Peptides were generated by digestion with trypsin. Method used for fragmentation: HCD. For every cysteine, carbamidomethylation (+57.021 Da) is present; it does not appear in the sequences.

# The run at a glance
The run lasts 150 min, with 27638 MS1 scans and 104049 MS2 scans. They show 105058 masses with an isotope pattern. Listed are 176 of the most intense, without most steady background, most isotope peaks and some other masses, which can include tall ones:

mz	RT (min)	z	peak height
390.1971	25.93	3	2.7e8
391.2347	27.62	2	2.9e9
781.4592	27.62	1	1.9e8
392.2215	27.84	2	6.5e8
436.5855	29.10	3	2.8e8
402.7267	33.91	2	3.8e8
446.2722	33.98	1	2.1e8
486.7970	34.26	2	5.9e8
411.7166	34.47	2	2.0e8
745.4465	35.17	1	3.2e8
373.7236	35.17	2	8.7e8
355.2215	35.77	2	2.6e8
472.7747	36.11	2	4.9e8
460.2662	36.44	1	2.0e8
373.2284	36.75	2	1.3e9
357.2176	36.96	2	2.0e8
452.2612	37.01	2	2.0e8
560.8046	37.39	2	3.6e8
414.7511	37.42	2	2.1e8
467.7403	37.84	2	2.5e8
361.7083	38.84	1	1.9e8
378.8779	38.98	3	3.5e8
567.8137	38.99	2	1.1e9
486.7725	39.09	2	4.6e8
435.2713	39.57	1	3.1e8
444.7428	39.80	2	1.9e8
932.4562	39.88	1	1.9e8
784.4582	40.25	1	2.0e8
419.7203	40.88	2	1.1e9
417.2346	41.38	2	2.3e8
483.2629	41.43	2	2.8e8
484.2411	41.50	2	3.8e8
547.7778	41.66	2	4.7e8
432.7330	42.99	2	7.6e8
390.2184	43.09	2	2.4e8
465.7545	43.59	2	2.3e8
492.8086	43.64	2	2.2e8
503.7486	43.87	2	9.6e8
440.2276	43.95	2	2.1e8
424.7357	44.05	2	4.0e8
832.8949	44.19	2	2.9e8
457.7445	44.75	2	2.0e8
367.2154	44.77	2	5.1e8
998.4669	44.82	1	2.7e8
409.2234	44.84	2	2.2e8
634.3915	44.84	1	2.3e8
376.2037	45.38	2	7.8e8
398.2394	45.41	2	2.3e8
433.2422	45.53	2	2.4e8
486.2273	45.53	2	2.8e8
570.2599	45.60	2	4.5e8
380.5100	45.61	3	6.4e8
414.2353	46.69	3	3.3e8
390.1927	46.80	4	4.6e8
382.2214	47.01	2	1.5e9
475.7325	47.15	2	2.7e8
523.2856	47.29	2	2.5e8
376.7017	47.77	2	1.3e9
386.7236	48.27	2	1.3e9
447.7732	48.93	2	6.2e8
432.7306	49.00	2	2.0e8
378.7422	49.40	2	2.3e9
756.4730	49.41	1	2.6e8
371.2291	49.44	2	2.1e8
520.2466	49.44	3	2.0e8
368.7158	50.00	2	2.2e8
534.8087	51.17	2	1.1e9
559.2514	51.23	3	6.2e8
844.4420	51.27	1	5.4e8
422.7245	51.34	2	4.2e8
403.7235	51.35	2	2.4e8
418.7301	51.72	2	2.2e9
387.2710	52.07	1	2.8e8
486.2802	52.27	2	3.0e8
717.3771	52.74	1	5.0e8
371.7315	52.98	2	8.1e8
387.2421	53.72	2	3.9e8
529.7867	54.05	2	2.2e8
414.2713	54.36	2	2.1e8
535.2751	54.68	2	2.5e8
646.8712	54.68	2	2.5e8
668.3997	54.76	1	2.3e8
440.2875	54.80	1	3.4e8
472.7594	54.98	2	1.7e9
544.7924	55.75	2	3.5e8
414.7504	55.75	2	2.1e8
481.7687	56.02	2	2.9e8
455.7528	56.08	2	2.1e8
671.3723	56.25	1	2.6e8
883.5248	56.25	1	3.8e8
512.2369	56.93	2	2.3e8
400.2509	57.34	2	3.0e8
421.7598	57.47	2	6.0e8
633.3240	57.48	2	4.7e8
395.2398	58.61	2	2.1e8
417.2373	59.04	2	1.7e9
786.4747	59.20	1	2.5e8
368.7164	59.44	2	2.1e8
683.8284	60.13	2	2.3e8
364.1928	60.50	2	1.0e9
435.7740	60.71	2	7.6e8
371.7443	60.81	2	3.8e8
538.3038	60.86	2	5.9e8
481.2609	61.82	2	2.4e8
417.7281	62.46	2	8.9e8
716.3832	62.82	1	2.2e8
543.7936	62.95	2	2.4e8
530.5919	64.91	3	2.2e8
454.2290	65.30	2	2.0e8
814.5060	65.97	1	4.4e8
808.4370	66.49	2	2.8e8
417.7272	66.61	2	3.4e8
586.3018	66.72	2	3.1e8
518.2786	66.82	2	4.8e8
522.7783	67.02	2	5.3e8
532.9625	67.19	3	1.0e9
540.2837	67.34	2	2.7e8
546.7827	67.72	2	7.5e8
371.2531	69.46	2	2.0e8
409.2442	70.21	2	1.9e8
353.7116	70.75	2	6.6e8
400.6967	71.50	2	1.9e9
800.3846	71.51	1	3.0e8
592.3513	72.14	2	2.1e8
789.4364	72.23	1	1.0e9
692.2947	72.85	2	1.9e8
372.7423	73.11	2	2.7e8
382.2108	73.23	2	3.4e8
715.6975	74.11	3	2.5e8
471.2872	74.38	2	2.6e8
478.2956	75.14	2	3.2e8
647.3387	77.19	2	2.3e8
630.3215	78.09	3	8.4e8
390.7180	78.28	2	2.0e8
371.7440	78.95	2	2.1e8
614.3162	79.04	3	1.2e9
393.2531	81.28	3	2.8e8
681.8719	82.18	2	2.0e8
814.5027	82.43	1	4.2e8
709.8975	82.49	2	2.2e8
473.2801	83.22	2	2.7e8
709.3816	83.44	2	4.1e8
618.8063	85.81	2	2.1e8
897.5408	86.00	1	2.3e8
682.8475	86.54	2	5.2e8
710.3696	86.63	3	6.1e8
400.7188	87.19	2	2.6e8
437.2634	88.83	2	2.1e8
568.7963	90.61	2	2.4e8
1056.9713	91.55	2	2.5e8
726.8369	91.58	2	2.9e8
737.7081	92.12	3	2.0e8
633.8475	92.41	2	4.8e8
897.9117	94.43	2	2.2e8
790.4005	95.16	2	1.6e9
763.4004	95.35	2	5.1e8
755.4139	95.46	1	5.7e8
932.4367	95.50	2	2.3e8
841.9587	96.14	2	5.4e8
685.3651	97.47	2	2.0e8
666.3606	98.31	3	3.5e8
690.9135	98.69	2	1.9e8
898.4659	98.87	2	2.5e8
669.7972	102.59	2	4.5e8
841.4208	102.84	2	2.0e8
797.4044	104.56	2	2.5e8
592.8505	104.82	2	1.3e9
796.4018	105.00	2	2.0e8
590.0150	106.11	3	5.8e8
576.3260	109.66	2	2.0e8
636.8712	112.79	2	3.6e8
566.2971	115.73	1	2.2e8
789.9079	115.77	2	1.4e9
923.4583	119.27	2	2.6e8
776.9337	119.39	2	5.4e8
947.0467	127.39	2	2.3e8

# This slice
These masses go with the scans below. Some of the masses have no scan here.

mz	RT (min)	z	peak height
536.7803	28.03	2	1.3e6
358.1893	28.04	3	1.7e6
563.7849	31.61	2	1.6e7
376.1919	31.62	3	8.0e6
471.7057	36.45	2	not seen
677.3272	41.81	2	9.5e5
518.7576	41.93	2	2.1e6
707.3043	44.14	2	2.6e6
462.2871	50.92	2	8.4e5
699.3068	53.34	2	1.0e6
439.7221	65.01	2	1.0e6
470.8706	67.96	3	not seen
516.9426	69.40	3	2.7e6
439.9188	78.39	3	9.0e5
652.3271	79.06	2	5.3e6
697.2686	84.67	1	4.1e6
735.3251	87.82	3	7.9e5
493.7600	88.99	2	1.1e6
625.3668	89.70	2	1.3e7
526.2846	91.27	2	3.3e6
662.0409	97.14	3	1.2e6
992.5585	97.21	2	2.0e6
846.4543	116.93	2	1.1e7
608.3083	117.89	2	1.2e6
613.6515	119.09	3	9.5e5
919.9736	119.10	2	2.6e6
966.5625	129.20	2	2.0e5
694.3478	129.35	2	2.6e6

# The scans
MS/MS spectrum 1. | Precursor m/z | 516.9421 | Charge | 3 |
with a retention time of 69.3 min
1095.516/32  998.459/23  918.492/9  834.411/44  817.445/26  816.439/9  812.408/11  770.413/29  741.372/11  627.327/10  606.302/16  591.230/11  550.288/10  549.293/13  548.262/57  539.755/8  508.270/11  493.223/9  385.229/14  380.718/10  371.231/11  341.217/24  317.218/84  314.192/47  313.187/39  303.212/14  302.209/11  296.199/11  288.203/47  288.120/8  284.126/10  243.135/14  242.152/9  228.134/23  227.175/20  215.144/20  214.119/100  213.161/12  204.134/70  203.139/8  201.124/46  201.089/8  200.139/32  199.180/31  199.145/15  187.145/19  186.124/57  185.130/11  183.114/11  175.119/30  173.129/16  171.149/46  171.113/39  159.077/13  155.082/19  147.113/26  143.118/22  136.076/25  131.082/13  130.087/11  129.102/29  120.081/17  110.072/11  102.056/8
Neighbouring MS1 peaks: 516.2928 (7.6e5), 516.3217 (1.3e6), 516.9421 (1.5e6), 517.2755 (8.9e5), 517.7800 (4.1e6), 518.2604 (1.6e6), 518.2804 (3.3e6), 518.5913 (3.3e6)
Peptide call: ILNIPGEANSLHDR
Match confidence: 0.99
Annotation:
- 102.056: Imm-E
- 110.072: Imm-H
- 175.119: y_1
- 199.180: a_2
- 227.175: b_2
- 341.217: b_3
- 539.755: y_10-NH3^2+
- 548.262: y_10^2+
- 627.327: y_5
- 741.372: y_6
- 812.408: y_7
- 998.459: y_9
- 1095.516: y_10

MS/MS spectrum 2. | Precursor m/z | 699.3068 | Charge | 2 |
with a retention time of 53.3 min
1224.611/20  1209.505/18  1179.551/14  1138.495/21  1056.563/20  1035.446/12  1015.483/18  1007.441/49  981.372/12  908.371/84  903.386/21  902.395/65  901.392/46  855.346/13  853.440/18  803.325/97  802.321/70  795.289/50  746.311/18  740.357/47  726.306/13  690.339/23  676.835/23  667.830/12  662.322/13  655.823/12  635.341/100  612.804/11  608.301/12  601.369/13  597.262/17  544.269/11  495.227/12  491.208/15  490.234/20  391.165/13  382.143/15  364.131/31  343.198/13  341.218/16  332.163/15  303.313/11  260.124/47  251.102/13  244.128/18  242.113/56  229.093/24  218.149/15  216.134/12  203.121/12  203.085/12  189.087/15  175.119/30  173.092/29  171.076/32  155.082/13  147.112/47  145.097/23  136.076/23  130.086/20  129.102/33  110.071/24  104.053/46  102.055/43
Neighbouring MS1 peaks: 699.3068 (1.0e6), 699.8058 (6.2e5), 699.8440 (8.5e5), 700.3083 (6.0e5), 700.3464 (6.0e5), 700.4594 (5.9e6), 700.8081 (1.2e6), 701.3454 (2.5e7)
Peptide call: STAMVLCGSNDDK
Match confidence: 0.99
Annotation:
- 104.053: Imm-M
- 129.102: y_1-H2O
- 130.086: y_1-NH3
- 147.112: y_1
- 171.076: b_2-H2O
- 189.087: b_2
- 242.113: b_3-H2O
- 244.128: y_2-H2O
- 260.124: b_3
- 391.165: b_4
- 490.234: b_5
- 491.208: y_4
- 495.227: y_9-H2O^2+
- 795.289: y_7
- 908.371: y_8
- 1007.441: y_9
- 1138.495: y_10
- 1209.505: y_11

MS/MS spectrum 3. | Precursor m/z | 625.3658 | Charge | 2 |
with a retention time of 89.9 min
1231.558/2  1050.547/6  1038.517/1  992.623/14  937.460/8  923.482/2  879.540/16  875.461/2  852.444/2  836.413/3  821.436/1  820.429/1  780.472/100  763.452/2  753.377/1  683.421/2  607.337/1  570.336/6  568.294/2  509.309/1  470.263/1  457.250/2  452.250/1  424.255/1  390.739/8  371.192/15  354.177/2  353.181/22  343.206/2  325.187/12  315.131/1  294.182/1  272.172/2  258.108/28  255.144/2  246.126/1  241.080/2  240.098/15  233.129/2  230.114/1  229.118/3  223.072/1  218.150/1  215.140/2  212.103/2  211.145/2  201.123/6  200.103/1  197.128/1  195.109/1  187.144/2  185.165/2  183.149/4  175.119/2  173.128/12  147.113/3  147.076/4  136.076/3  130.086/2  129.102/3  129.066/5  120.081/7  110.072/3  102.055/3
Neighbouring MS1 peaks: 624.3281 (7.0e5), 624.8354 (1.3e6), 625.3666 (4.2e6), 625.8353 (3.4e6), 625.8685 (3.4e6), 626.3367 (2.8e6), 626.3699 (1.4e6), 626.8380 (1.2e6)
Peptide call: EQIVPILNAPR
Match confidence: 0.99
Annotation:
- 102.055: a_1
- 175.119: y_1
- 183.149: PI-CO internal
- 197.128: VP internal
- 211.145: PI internal
- 230.114: a_2
- 240.098: b_2-H2O
- 241.080: b_2-NH3
- 255.144: y_2-NH3
- 258.108: b_2
- 272.172: y_2
- 343.206: y_3
- 353.181: b_3-H2O
- 371.192: b_3
- 390.739: y_7^2+
- 452.250: b_4-H2O
- 457.250: y_4
- 470.263: b_4
- 509.309: PILNA internal
- 570.336: y_5
- 683.421: y_6
- 763.452: y_7-NH3
- 780.472: y_7
- 879.540: y_8
- 992.623: y_9

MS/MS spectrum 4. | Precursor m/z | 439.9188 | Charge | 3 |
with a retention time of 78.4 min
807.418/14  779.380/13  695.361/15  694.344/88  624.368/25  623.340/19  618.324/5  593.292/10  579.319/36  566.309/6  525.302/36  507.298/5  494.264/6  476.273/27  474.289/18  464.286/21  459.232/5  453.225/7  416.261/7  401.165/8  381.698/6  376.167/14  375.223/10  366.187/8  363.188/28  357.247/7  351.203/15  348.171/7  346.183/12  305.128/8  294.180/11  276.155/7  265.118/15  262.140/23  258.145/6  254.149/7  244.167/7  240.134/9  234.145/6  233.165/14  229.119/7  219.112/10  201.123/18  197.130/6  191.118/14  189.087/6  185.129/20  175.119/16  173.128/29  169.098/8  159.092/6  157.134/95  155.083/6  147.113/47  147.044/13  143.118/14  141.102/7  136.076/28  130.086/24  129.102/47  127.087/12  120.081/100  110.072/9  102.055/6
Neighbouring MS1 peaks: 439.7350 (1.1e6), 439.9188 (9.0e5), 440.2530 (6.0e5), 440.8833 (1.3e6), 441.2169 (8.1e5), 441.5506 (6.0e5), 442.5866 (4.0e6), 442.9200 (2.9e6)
Peptide call: KELPGVAFLSEK
Match confidence: 0.99
Annotation:
- 102.055: Imm-E
- 120.081: Imm-F
- 129.102: y_1-H2O
- 130.086: y_1-NH3
- 147.113: y_1
- 240.134: b_2-H2O
- 254.149: b_5-H2O^2+
- 258.145: b_2
- 276.155: y_2
- 363.188: y_3
- 476.273: y_4
- 525.302: b_5
- 623.340: y_5
- 624.368: b_6

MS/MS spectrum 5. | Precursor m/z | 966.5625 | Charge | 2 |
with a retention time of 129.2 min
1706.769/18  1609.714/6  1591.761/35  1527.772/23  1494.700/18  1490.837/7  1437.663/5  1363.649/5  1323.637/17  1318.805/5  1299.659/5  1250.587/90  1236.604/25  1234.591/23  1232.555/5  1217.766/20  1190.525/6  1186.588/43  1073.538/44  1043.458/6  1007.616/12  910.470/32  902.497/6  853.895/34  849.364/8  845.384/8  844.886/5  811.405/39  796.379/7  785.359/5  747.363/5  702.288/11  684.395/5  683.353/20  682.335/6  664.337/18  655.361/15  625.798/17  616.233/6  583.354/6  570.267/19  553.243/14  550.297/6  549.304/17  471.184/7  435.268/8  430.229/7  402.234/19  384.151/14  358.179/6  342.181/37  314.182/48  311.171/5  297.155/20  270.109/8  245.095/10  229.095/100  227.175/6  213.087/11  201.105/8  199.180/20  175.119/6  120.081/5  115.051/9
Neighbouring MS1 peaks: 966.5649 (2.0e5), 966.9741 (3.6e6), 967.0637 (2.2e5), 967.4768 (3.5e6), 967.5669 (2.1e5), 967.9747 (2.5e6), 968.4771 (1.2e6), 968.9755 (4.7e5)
Peptide call: GAISLGDTPLPIITPTLPR
Match confidence: 0.90
Annotation:
- 175.119: y_1
- 311.171: b_4-H2O
- 583.354: y_5
- 684.395: y_6
- 1007.616: y_9
- 1217.766: y_11
- 1318.805: y_12
- 1490.837: y_14

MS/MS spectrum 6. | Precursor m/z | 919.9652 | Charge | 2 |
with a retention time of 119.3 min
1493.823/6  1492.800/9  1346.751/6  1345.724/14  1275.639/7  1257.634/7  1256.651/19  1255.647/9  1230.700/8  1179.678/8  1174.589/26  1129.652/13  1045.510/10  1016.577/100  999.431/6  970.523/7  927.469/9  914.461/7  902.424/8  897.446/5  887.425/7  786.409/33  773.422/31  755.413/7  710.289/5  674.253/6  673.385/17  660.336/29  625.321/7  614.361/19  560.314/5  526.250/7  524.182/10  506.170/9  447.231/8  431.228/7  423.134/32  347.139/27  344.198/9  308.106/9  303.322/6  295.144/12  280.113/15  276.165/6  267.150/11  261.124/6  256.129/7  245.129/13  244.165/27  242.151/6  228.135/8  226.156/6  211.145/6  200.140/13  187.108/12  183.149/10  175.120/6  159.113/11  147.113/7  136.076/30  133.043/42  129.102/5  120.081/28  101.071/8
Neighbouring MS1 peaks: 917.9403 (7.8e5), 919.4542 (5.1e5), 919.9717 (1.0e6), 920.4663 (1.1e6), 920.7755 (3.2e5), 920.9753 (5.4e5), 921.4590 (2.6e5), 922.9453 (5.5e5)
Peptide call: SVCFDTLPFVSTQIPK
Match confidence: 0.90
Annotation:
- 101.071: Imm-Q
- 120.081: Imm-F
- 129.102: y_1-H2O
- 133.043: Imm-C(cam)
- 147.113: y_1
- 159.113: a_2
- 187.108: b_2
- 226.156: y_2-H2O
- 244.165: y_2
- 344.198: PFV internal
- 347.139: b_3
- 423.134: CFD internal
- 431.228: PFVS internal
- 524.182: CFDT internal
- 660.336: PFVSTQ internal
- 673.385: y_6
- 710.289: b_6
- 902.424: b_8-H2O
- 1016.577: y_9
- 1129.652: y_10
- 1230.700: y_11
- 1345.724: y_12
- 1492.800: y_13

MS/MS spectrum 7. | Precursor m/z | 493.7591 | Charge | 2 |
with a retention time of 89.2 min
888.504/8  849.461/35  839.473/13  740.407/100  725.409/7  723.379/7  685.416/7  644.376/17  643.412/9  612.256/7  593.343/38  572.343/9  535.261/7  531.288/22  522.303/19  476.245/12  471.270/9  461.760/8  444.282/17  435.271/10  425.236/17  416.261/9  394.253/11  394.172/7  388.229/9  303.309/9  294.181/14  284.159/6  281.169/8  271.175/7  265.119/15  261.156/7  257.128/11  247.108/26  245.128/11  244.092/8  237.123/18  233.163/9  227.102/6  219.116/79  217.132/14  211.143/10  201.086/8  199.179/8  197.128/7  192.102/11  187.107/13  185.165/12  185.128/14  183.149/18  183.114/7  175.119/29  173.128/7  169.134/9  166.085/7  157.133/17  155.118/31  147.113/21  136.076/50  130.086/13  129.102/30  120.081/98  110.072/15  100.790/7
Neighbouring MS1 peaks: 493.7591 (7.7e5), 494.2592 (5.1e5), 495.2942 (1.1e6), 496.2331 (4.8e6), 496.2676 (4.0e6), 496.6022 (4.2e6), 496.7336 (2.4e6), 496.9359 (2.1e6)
Peptide call: M[Oxidation]VFASFIR
Match confidence: 0.99
Annotation:
- 120.081: Imm-F
- 175.119: y_1
- 183.114: b_2-CH4SO
- 219.116: a_2
- 247.108: b_2
- 271.175: y_2-NH3
- 394.172: b_3
- 435.271: y_3
- 461.760: parent-CH4SO^2+
- 522.303: y_4
- 593.343: y_5
- 723.379: y_6-NH3
- 740.407: y_6
- 839.473: y_7

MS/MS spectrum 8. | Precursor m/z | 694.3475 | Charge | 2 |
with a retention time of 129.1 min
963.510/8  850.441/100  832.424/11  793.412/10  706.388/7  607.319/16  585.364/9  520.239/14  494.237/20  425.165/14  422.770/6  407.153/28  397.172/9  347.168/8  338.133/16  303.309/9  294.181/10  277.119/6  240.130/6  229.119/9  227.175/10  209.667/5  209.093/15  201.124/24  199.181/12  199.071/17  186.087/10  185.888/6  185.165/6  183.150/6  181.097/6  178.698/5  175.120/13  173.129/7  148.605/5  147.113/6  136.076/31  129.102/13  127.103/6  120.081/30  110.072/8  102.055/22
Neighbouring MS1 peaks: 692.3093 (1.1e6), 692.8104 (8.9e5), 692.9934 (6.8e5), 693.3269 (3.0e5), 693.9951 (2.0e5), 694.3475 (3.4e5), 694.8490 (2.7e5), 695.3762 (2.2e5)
Peptide call: [Gln->pyro-Glu]-QPESLGSVIFGDR
Match confidence: 0.99
Annotation:
- 102.055: Imm-E
- 120.081: Imm-F
- 173.129: SL-CO internal
- 175.120: y_1
- 181.097: a_2
- 201.124: SL internal
- 209.093: b_2
- 338.133: b_3
- 347.168: y_3
- 397.172: a_4
- 407.153: b_4-H2O
- 425.165: b_4
- 494.237: y_4
- 520.239: b_5-H2O
- 607.319: y_5
- 706.388: y_6
- 793.412: y_7
- 832.424: y_8-H2O
- 850.441: y_8
- 963.510: y_9

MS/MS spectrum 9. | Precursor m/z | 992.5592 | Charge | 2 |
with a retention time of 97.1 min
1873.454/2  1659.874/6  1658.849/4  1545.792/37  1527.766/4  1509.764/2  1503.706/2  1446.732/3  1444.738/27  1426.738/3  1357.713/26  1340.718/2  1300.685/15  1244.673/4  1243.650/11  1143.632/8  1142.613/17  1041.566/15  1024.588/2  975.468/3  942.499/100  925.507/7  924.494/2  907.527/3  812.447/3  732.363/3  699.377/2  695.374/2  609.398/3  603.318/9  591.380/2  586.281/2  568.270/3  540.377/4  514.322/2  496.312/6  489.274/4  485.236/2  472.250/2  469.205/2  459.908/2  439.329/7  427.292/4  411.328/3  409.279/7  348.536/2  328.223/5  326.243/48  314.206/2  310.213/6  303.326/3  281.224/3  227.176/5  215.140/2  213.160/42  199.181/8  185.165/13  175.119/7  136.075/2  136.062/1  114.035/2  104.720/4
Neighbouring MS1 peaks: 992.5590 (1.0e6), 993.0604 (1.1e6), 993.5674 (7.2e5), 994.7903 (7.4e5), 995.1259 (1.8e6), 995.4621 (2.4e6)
Peptide call: IVLITSGGTTVPLENNTVR
Match confidence: 0.99
Annotation:
- 175.119: y_1
- 185.165: a_2
- 199.181: LI-CO internal
- 213.160: b_2
- 215.140: IT internal
- 227.176: LI internal
- 310.213: VPL internal
- 326.243: b_3
- 328.223: LIT internal
- 427.292: VLIT internal
- 439.329: b_4
- 472.250: y_4-NH3
- 489.274: y_4
- 540.377: b_5
- 568.270: PLENN internal
- 603.318: y_5
- 609.398: b_6-H2O
- 732.363: y_6
- 924.494: y_8-H2O
- 942.499: y_8
- 1024.588: b_11-H2O
- 1041.566: y_9
- 1142.613: y_10
- 1243.650: y_11
- 1300.685: y_12
- 1357.713: y_13
- 1426.738: y_14-H2O
- 1444.738: y_14
- 1527.766: y_15-H2O
- 1545.792: y_15
- 1658.849: y_16

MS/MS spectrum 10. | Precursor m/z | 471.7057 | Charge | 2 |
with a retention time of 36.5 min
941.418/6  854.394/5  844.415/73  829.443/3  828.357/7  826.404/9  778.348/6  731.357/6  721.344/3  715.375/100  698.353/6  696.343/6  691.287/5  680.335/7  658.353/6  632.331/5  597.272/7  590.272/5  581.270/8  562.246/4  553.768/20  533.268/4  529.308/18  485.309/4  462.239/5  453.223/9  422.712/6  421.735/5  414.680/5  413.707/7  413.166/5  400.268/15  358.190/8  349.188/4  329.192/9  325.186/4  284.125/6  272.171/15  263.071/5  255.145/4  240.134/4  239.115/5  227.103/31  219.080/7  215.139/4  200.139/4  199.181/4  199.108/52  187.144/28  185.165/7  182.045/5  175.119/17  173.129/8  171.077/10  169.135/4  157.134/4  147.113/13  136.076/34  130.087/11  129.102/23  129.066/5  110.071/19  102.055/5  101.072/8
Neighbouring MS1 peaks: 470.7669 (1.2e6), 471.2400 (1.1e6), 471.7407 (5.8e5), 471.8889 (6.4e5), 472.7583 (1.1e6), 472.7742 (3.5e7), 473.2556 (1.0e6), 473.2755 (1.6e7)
Peptide call: DM[Oxidation]VTMSSR
Match confidence: 0.85
Annotation:
- 175.119: y_1
- 263.071: b_2
- 349.188: y_3
- 581.270: y_5
- 680.335: y_6

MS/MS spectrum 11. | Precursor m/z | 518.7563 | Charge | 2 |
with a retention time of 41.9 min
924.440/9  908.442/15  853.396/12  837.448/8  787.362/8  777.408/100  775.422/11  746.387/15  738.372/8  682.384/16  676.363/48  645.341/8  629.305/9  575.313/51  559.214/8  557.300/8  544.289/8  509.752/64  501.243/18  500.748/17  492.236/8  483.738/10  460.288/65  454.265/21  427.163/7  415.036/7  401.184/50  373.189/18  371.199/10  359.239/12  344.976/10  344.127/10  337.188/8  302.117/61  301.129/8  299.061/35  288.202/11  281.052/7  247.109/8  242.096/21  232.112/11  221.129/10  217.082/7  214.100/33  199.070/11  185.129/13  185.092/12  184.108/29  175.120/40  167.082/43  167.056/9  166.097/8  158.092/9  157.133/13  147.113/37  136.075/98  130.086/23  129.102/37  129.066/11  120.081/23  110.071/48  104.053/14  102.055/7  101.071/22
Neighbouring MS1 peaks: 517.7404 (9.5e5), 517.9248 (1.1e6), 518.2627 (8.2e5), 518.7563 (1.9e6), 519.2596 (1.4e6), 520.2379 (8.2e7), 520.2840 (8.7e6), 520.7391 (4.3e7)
Peptide call: QMTTDTAIR
Match confidence: 0.99
Annotation:
- 101.071: a_1
- 104.053: Imm-M
- 158.092: y_1-NH3
- 175.120: y_1
- 232.112: a_2
- 242.096: b_2-H2O
- 288.202: y_2
- 344.127: b_3-NH3
- 359.239: y_3
- 460.288: y_4
- 509.752: parent-H2O^2+
- 557.300: y_5-H2O
- 559.214: b_5-H2O
- 575.313: y_5
- 676.363: y_6
- 777.408: y_7
- 908.442: y_8

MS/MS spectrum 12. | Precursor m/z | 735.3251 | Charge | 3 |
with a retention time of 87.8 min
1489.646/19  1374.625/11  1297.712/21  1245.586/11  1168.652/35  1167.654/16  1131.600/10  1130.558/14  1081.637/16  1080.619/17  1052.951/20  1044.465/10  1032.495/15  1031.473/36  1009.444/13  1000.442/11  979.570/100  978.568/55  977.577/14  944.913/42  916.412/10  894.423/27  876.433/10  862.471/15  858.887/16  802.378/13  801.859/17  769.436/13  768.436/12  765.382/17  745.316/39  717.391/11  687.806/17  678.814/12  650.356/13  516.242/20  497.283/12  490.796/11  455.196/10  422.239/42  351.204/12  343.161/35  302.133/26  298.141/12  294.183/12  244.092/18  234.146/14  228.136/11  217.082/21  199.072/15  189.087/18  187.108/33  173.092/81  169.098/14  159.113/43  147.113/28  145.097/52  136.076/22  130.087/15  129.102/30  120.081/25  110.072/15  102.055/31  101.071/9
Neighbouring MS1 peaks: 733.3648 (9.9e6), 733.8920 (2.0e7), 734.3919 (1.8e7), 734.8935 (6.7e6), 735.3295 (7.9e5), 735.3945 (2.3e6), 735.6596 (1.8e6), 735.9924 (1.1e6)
Peptide call: VSEGDNLDEDVHEDLDAGFK
Match confidence: 0.99
Annotation:
- 102.055: Imm-E
- 110.072: Imm-H
- 120.081: Imm-F
- 129.102: y_1-H2O
- 130.087: y_1-NH3
- 147.113: y_1
- 159.113: a_2
- 169.098: b_2-H2O
- 187.108: b_2
- 189.087: SE-CO internal
- 199.072: SE-H2O internal
- 217.082: SE internal
- 228.136: NL internal
- 244.092: DAG internal
- 294.183: y_2
- 298.141: b_3-H2O
- 343.161: DNL internal
- 351.204: y_3
- 422.239: y_4
- 516.242: y_9^2+
- 650.356: y_6
- 678.814: y_12-H2O^2+
- 687.806: y_12^2+
- 745.316: y_13^2+
- 765.382: y_7
- 801.859: y_14^2+
- 858.887: y_15^2+
- 894.423: y_8
- 916.412: y_16^2+
- 944.913: y_17^2+
- 1000.442: y_18-H2O^2+
- 1009.444: y_18^2+
- 1031.473: y_9
- 1052.951: y_19^2+
- 1130.558: y_10
- 1245.586: y_11
- 1374.625: y_12
- 1489.646: y_13

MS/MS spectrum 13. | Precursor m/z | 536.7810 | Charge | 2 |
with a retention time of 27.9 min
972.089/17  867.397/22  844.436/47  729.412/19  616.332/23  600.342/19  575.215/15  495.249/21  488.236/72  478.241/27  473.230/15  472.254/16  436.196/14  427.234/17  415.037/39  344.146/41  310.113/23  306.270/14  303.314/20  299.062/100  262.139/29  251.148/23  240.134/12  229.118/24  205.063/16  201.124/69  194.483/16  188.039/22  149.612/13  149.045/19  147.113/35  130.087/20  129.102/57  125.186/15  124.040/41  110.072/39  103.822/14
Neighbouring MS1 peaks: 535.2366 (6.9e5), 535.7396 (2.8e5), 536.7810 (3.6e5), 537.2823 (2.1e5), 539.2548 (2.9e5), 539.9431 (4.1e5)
Peptide call: VEDIKPEDK
Match confidence: 0.99
Annotation:
- 129.102: y_1-H2O
- 130.087: y_1-NH3
- 147.113: y_1
- 201.124: a_2
- 229.118: b_2
- 262.139: y_2
- 344.146: b_3
- 478.241: y_8-H2O^2+
- 488.236: y_4
- 616.332: y_5
- 729.412: y_6
- 844.436: y_7

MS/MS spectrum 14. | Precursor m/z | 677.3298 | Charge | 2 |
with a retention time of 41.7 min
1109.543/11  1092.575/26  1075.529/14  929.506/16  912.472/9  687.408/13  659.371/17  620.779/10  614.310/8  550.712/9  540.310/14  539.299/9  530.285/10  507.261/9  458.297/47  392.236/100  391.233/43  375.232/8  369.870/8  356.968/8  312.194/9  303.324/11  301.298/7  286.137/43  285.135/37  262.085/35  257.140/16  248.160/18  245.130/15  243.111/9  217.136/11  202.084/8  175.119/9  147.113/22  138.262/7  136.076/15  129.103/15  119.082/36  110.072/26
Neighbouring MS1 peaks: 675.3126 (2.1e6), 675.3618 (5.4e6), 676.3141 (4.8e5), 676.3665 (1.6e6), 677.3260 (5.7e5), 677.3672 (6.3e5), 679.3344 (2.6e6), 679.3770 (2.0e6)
Peptide call: TCYNQTQPITK
Match confidence: 0.99
Annotation:
- 129.103: y_1-H2O
- 136.076: Imm-Y
- 147.113: y_1
- 248.160: y_2
- 262.085: b_2
- 312.194: PIT internal
- 458.297: y_4
- 687.408: y_6
- 912.472: y_8-NH3
- 929.506: y_8
- 1075.529: y_9-NH3
- 1092.575: y_9

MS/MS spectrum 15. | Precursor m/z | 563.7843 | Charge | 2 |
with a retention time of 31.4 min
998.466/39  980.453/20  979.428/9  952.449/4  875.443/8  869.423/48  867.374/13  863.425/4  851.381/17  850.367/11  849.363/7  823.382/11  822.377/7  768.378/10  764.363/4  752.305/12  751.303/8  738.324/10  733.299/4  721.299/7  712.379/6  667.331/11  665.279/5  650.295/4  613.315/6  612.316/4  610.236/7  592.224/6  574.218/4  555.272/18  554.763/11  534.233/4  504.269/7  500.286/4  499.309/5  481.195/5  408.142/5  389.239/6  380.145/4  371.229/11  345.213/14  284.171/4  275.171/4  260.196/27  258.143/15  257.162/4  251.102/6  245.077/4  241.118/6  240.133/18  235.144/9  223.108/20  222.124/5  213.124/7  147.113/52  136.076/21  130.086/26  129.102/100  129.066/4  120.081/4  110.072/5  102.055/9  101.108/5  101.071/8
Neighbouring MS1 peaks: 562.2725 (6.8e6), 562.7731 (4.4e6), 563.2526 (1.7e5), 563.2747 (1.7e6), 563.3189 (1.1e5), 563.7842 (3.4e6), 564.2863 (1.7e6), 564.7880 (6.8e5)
Peptide call: KETTYDEIK
Match confidence: 0.99
Annotation:
- 101.108: a_1
- 102.055: Imm-E
- 129.102: y_1-H2O
- 130.086: y_1-NH3
- 136.076: Imm-Y
- 147.113: y_1
- 240.133: b_2-H2O
- 241.118: b_2-NH3
- 245.077: DE internal
- 258.143: b_2
- 260.196: y_2
- 371.229: y_3-H2O
- 380.145: TYD internal
- 389.239: y_3
- 408.142: YDE internal
- 481.195: TTYD internal
- 504.269: y_4
- 555.272: parent-NH3^2+
- 650.295: y_5-NH3
- 667.331: y_5
- 721.299: b_6-NH3
- 738.324: b_6
- 768.378: y_6
- 849.363: b_7-H2O
- 867.374: b_7
- 869.423: y_7
- 980.453: b_8
- 998.466: y_8

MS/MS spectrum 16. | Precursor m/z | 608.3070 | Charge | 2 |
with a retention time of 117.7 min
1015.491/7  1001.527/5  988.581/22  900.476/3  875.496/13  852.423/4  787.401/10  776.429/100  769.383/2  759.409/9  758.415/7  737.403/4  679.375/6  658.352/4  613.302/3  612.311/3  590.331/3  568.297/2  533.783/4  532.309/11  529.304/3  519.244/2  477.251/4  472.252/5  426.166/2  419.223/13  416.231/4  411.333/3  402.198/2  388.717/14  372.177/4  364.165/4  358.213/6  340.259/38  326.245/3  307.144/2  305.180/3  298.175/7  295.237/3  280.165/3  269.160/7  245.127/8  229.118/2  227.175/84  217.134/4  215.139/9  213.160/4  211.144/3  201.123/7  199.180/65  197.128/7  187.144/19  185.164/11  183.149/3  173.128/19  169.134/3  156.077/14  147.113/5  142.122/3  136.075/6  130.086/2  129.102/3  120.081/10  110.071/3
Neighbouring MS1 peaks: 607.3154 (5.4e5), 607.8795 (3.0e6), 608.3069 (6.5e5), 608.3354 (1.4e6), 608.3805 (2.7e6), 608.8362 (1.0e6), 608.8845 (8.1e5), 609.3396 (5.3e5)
Peptide call: SIYDFILGCK
Match confidence: 0.90
Annotation:
- 120.081: Imm-F
- 129.102: y_1-H2O
- 130.086: y_1-NH3
- 136.075: Imm-Y
- 147.113: y_1
- 173.128: a_2
- 201.123: b_2
- 307.144: y_2
- 364.165: y_3
- 477.251: y_4
- 590.331: y_5
- 737.403: y_6
- 852.423: y_7
- 1015.491: y_8

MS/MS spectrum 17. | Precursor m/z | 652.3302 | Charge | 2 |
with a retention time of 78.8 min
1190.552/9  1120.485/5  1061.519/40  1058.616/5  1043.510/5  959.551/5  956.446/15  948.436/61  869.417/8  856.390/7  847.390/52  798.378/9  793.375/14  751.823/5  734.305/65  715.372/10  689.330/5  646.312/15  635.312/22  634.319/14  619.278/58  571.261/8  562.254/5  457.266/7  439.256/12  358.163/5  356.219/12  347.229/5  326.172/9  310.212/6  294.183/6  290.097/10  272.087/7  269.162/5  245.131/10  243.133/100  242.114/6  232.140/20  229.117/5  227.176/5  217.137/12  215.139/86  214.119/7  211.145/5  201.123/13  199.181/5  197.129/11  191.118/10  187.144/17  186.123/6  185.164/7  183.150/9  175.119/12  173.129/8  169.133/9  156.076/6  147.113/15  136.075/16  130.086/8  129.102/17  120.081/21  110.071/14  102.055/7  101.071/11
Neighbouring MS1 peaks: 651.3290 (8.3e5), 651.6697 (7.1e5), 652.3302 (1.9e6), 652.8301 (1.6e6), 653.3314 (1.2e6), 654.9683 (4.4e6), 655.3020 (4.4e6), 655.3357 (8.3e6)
Peptide call: LELTLDGTNDGR
Match confidence: 0.99
Annotation:
- 102.055: Imm-E
- 175.119: y_1
- 201.123: LD-CO internal
- 215.139: a_2
- 229.117: LD internal
- 232.140: y_2
- 243.133: b_2
- 356.219: b_3
- 439.256: b_4-H2O
- 457.266: b_4
- 562.254: y_5
- 619.278: y_6
- 734.305: y_7
- 847.390: y_8
- 948.436: y_9
- 1043.510: y_10-H2O
- 1061.519: y_10
- 1190.552: y_11

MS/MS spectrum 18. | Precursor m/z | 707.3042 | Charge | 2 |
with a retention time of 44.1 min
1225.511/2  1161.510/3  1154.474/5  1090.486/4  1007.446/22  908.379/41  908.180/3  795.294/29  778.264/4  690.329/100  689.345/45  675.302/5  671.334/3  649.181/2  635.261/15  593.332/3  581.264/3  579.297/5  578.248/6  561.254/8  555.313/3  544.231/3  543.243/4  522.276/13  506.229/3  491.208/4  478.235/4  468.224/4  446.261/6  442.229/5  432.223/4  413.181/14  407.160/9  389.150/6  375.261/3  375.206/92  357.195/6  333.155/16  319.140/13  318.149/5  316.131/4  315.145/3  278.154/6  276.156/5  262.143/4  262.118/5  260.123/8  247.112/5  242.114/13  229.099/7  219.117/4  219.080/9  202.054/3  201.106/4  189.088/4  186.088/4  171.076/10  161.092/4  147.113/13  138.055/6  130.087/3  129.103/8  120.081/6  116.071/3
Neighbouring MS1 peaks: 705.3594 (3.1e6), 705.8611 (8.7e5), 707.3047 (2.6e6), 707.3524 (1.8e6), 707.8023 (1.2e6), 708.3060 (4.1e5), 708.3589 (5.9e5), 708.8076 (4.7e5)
Against scan 2, the neutral mass is about 15.99 Da heavier. Recurring here: scan 2's b_2, b_3, y_1, y_4, y_7, y_8 and y_9. Shifted by that mass: scan 2's b_4 to 407.160, b_5 to 506.229, y_10 to 1154.474, y_11 to 1225.511.
Peptide call: STAM[Oxidation]VLCGSNDDK
Match confidence: 0.99
Annotation:
- 129.103: y_1-H2O
- 130.087: y_1-NH3
- 147.113: y_1
- 161.092: a_2
- 171.076: b_2-H2O
- 189.088: b_2
- 242.114: b_3-H2O
- 260.123: b_3
- 262.143: y_2
- 318.149: AM[Oxidation]V internal
- 389.150: b_4-H2O
- 407.160: b_4
- 442.229: b_5-CH4SO
- 478.235: a_5
- 491.208: y_4
- 506.229: b_5
- 555.313: b_6-CH4SO
- 578.248: y_5
- 635.261: y_6
- 675.302: parent-CH4SO^2+
- 778.264: y_7-NH3
- 795.294: y_7
- 908.379: y_8
- 1007.446: y_9
- 1090.486: y_10-CH4SO
- 1154.474: y_10
- 1225.511: y_11

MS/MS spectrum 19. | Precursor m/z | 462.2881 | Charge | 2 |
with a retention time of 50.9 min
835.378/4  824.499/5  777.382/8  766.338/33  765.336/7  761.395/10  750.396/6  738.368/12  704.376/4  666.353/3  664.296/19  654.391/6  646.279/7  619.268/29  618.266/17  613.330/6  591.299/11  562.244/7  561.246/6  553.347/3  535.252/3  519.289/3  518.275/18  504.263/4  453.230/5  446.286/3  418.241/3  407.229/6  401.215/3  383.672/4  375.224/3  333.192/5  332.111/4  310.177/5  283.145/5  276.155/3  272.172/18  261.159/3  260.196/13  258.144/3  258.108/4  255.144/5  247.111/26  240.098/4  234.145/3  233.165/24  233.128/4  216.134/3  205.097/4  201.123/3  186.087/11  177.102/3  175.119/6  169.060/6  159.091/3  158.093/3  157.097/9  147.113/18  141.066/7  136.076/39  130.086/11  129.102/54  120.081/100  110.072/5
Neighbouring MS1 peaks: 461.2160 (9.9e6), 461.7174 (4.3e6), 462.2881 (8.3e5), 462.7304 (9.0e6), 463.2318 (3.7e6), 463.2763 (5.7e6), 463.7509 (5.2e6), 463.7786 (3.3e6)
Peptide call: VGITAVHVK
Match confidence: 0.80
Annotation:
- 110.072: Imm-H
- 129.102: a_2
- 130.086: y_1-NH3
- 147.113: y_1
- 157.097: b_2
- 553.347: y_5
- 654.391: y_6
- 824.499: y_8

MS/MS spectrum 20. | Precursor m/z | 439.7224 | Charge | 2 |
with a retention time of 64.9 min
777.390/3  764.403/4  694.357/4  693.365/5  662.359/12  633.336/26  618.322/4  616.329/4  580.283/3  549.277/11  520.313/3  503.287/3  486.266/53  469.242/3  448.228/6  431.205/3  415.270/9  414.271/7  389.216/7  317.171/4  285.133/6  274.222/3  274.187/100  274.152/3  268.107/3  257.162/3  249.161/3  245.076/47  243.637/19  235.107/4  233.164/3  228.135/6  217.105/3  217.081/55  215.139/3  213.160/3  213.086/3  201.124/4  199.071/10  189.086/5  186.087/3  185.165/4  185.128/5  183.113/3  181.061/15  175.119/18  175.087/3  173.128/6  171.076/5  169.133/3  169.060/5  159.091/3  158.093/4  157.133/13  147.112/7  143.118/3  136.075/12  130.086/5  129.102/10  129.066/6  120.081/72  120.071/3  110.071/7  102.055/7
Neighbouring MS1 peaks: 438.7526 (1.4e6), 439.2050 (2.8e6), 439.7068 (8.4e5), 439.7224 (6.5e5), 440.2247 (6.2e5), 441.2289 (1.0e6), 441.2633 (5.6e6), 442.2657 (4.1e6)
Peptide call: TDLTSWR
Match confidence: 0.98
Annotation:
- 158.093: y_1-NH3
- 159.091: Imm-W
- 175.119: y_1
- 189.086: a_2
- 199.071: b_2-H2O
- 217.081: b_2
- 431.205: b_4
- 448.228: y_3
- 549.277: y_4
- 662.359: y_5
- 777.390: y_6

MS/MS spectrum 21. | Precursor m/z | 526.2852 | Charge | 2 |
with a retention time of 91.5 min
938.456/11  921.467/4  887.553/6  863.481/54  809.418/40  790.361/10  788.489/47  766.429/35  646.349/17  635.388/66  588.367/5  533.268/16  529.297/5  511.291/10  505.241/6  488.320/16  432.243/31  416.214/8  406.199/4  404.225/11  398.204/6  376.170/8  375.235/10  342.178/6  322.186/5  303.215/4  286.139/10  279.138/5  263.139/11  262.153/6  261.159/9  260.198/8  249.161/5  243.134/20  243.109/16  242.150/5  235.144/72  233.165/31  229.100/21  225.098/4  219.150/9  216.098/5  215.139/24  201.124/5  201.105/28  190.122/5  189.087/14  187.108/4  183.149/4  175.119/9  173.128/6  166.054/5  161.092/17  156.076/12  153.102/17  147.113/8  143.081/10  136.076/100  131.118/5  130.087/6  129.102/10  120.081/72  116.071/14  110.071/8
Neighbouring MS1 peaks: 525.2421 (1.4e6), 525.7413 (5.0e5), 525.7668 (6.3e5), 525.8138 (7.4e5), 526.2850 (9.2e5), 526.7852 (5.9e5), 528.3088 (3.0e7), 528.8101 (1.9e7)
Peptide call: STPMFLLSR
Match confidence: 0.99
Annotation:
- 120.081: Imm-F
- 161.092: a_2
- 175.119: y_1
- 189.087: b_2
- 262.153: y_2
- 286.139: b_3
- 375.235: y_3
- 376.170: PMF internal
- 432.243: y_7^2+
- 488.320: y_4
- 635.388: y_5
- 766.429: y_6
- 863.481: y_7

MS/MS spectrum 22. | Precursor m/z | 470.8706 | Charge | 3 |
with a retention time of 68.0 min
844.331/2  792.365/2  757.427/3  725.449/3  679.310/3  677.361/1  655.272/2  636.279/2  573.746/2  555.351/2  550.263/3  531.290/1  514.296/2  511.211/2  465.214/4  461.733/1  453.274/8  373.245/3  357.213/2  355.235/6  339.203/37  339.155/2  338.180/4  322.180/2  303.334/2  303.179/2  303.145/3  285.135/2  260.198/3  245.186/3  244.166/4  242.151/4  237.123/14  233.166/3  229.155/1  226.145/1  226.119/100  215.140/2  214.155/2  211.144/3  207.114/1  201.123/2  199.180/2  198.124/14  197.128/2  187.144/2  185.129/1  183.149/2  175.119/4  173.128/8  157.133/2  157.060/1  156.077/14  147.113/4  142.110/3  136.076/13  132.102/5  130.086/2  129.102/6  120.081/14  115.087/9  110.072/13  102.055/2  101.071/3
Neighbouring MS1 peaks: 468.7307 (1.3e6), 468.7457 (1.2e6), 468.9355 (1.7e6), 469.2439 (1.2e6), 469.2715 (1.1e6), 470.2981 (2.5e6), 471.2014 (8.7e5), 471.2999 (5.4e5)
Peptide call: TYCGHGVGEFFH
Match confidence: 0.85
Annotation:
- 102.055: Imm-E
- 110.072: Imm-H
- 120.081: Imm-F
- 136.076: Imm-Y
- 156.077: y_1
- 237.123: a_2
- 285.135: y_2-H2O
- 303.145: y_2
- 465.214: y_8^2+
- 573.746: y_10^2+
- 636.279: y_5
- 655.272: y_11^2+
- 792.365: y_7

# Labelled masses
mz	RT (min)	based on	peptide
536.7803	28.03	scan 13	VEDIKPEDK
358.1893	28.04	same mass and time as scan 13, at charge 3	VEDIKPEDK
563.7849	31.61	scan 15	KETTYDEIK
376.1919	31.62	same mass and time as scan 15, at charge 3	KETTYDEIK
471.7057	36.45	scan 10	DM[Oxidation]VTMSSR
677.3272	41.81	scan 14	TCYNQTQPITK
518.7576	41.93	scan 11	QMTTDTAIR
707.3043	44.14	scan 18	STAM[Oxidation]VLCGSNDDK
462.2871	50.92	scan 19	VGITAVHVK (uncertain)
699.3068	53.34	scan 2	STAMVLCGSNDDK
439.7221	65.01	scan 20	TDLTSWR
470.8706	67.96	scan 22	TYCGHGVGEFFH
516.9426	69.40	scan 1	ILNIPGEANSLHDR
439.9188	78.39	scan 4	KELPGVAFLSEK
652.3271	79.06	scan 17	LELTLDGTNDGR
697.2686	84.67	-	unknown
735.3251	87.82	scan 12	VSEGDNLDEDVHEDLDAGFK
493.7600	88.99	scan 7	M[Oxidation]VFASFIR
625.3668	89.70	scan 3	EQIVPILNAPR
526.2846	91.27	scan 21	STPMFLLSR
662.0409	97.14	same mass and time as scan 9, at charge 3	IVLITSGGTTVPLENNTVR
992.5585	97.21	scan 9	IVLITSGGTTVPLENNTVR
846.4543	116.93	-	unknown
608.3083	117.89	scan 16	SIYDFILGCK
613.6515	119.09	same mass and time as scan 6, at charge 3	SVCFDTLPFVSTQIPK
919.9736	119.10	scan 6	SVCFDTLPFVSTQIPK
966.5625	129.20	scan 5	GAISLGDTPLPIITPTLPR
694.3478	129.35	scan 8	[Gln->pyro-Glu]-QPESLGSVIFGDR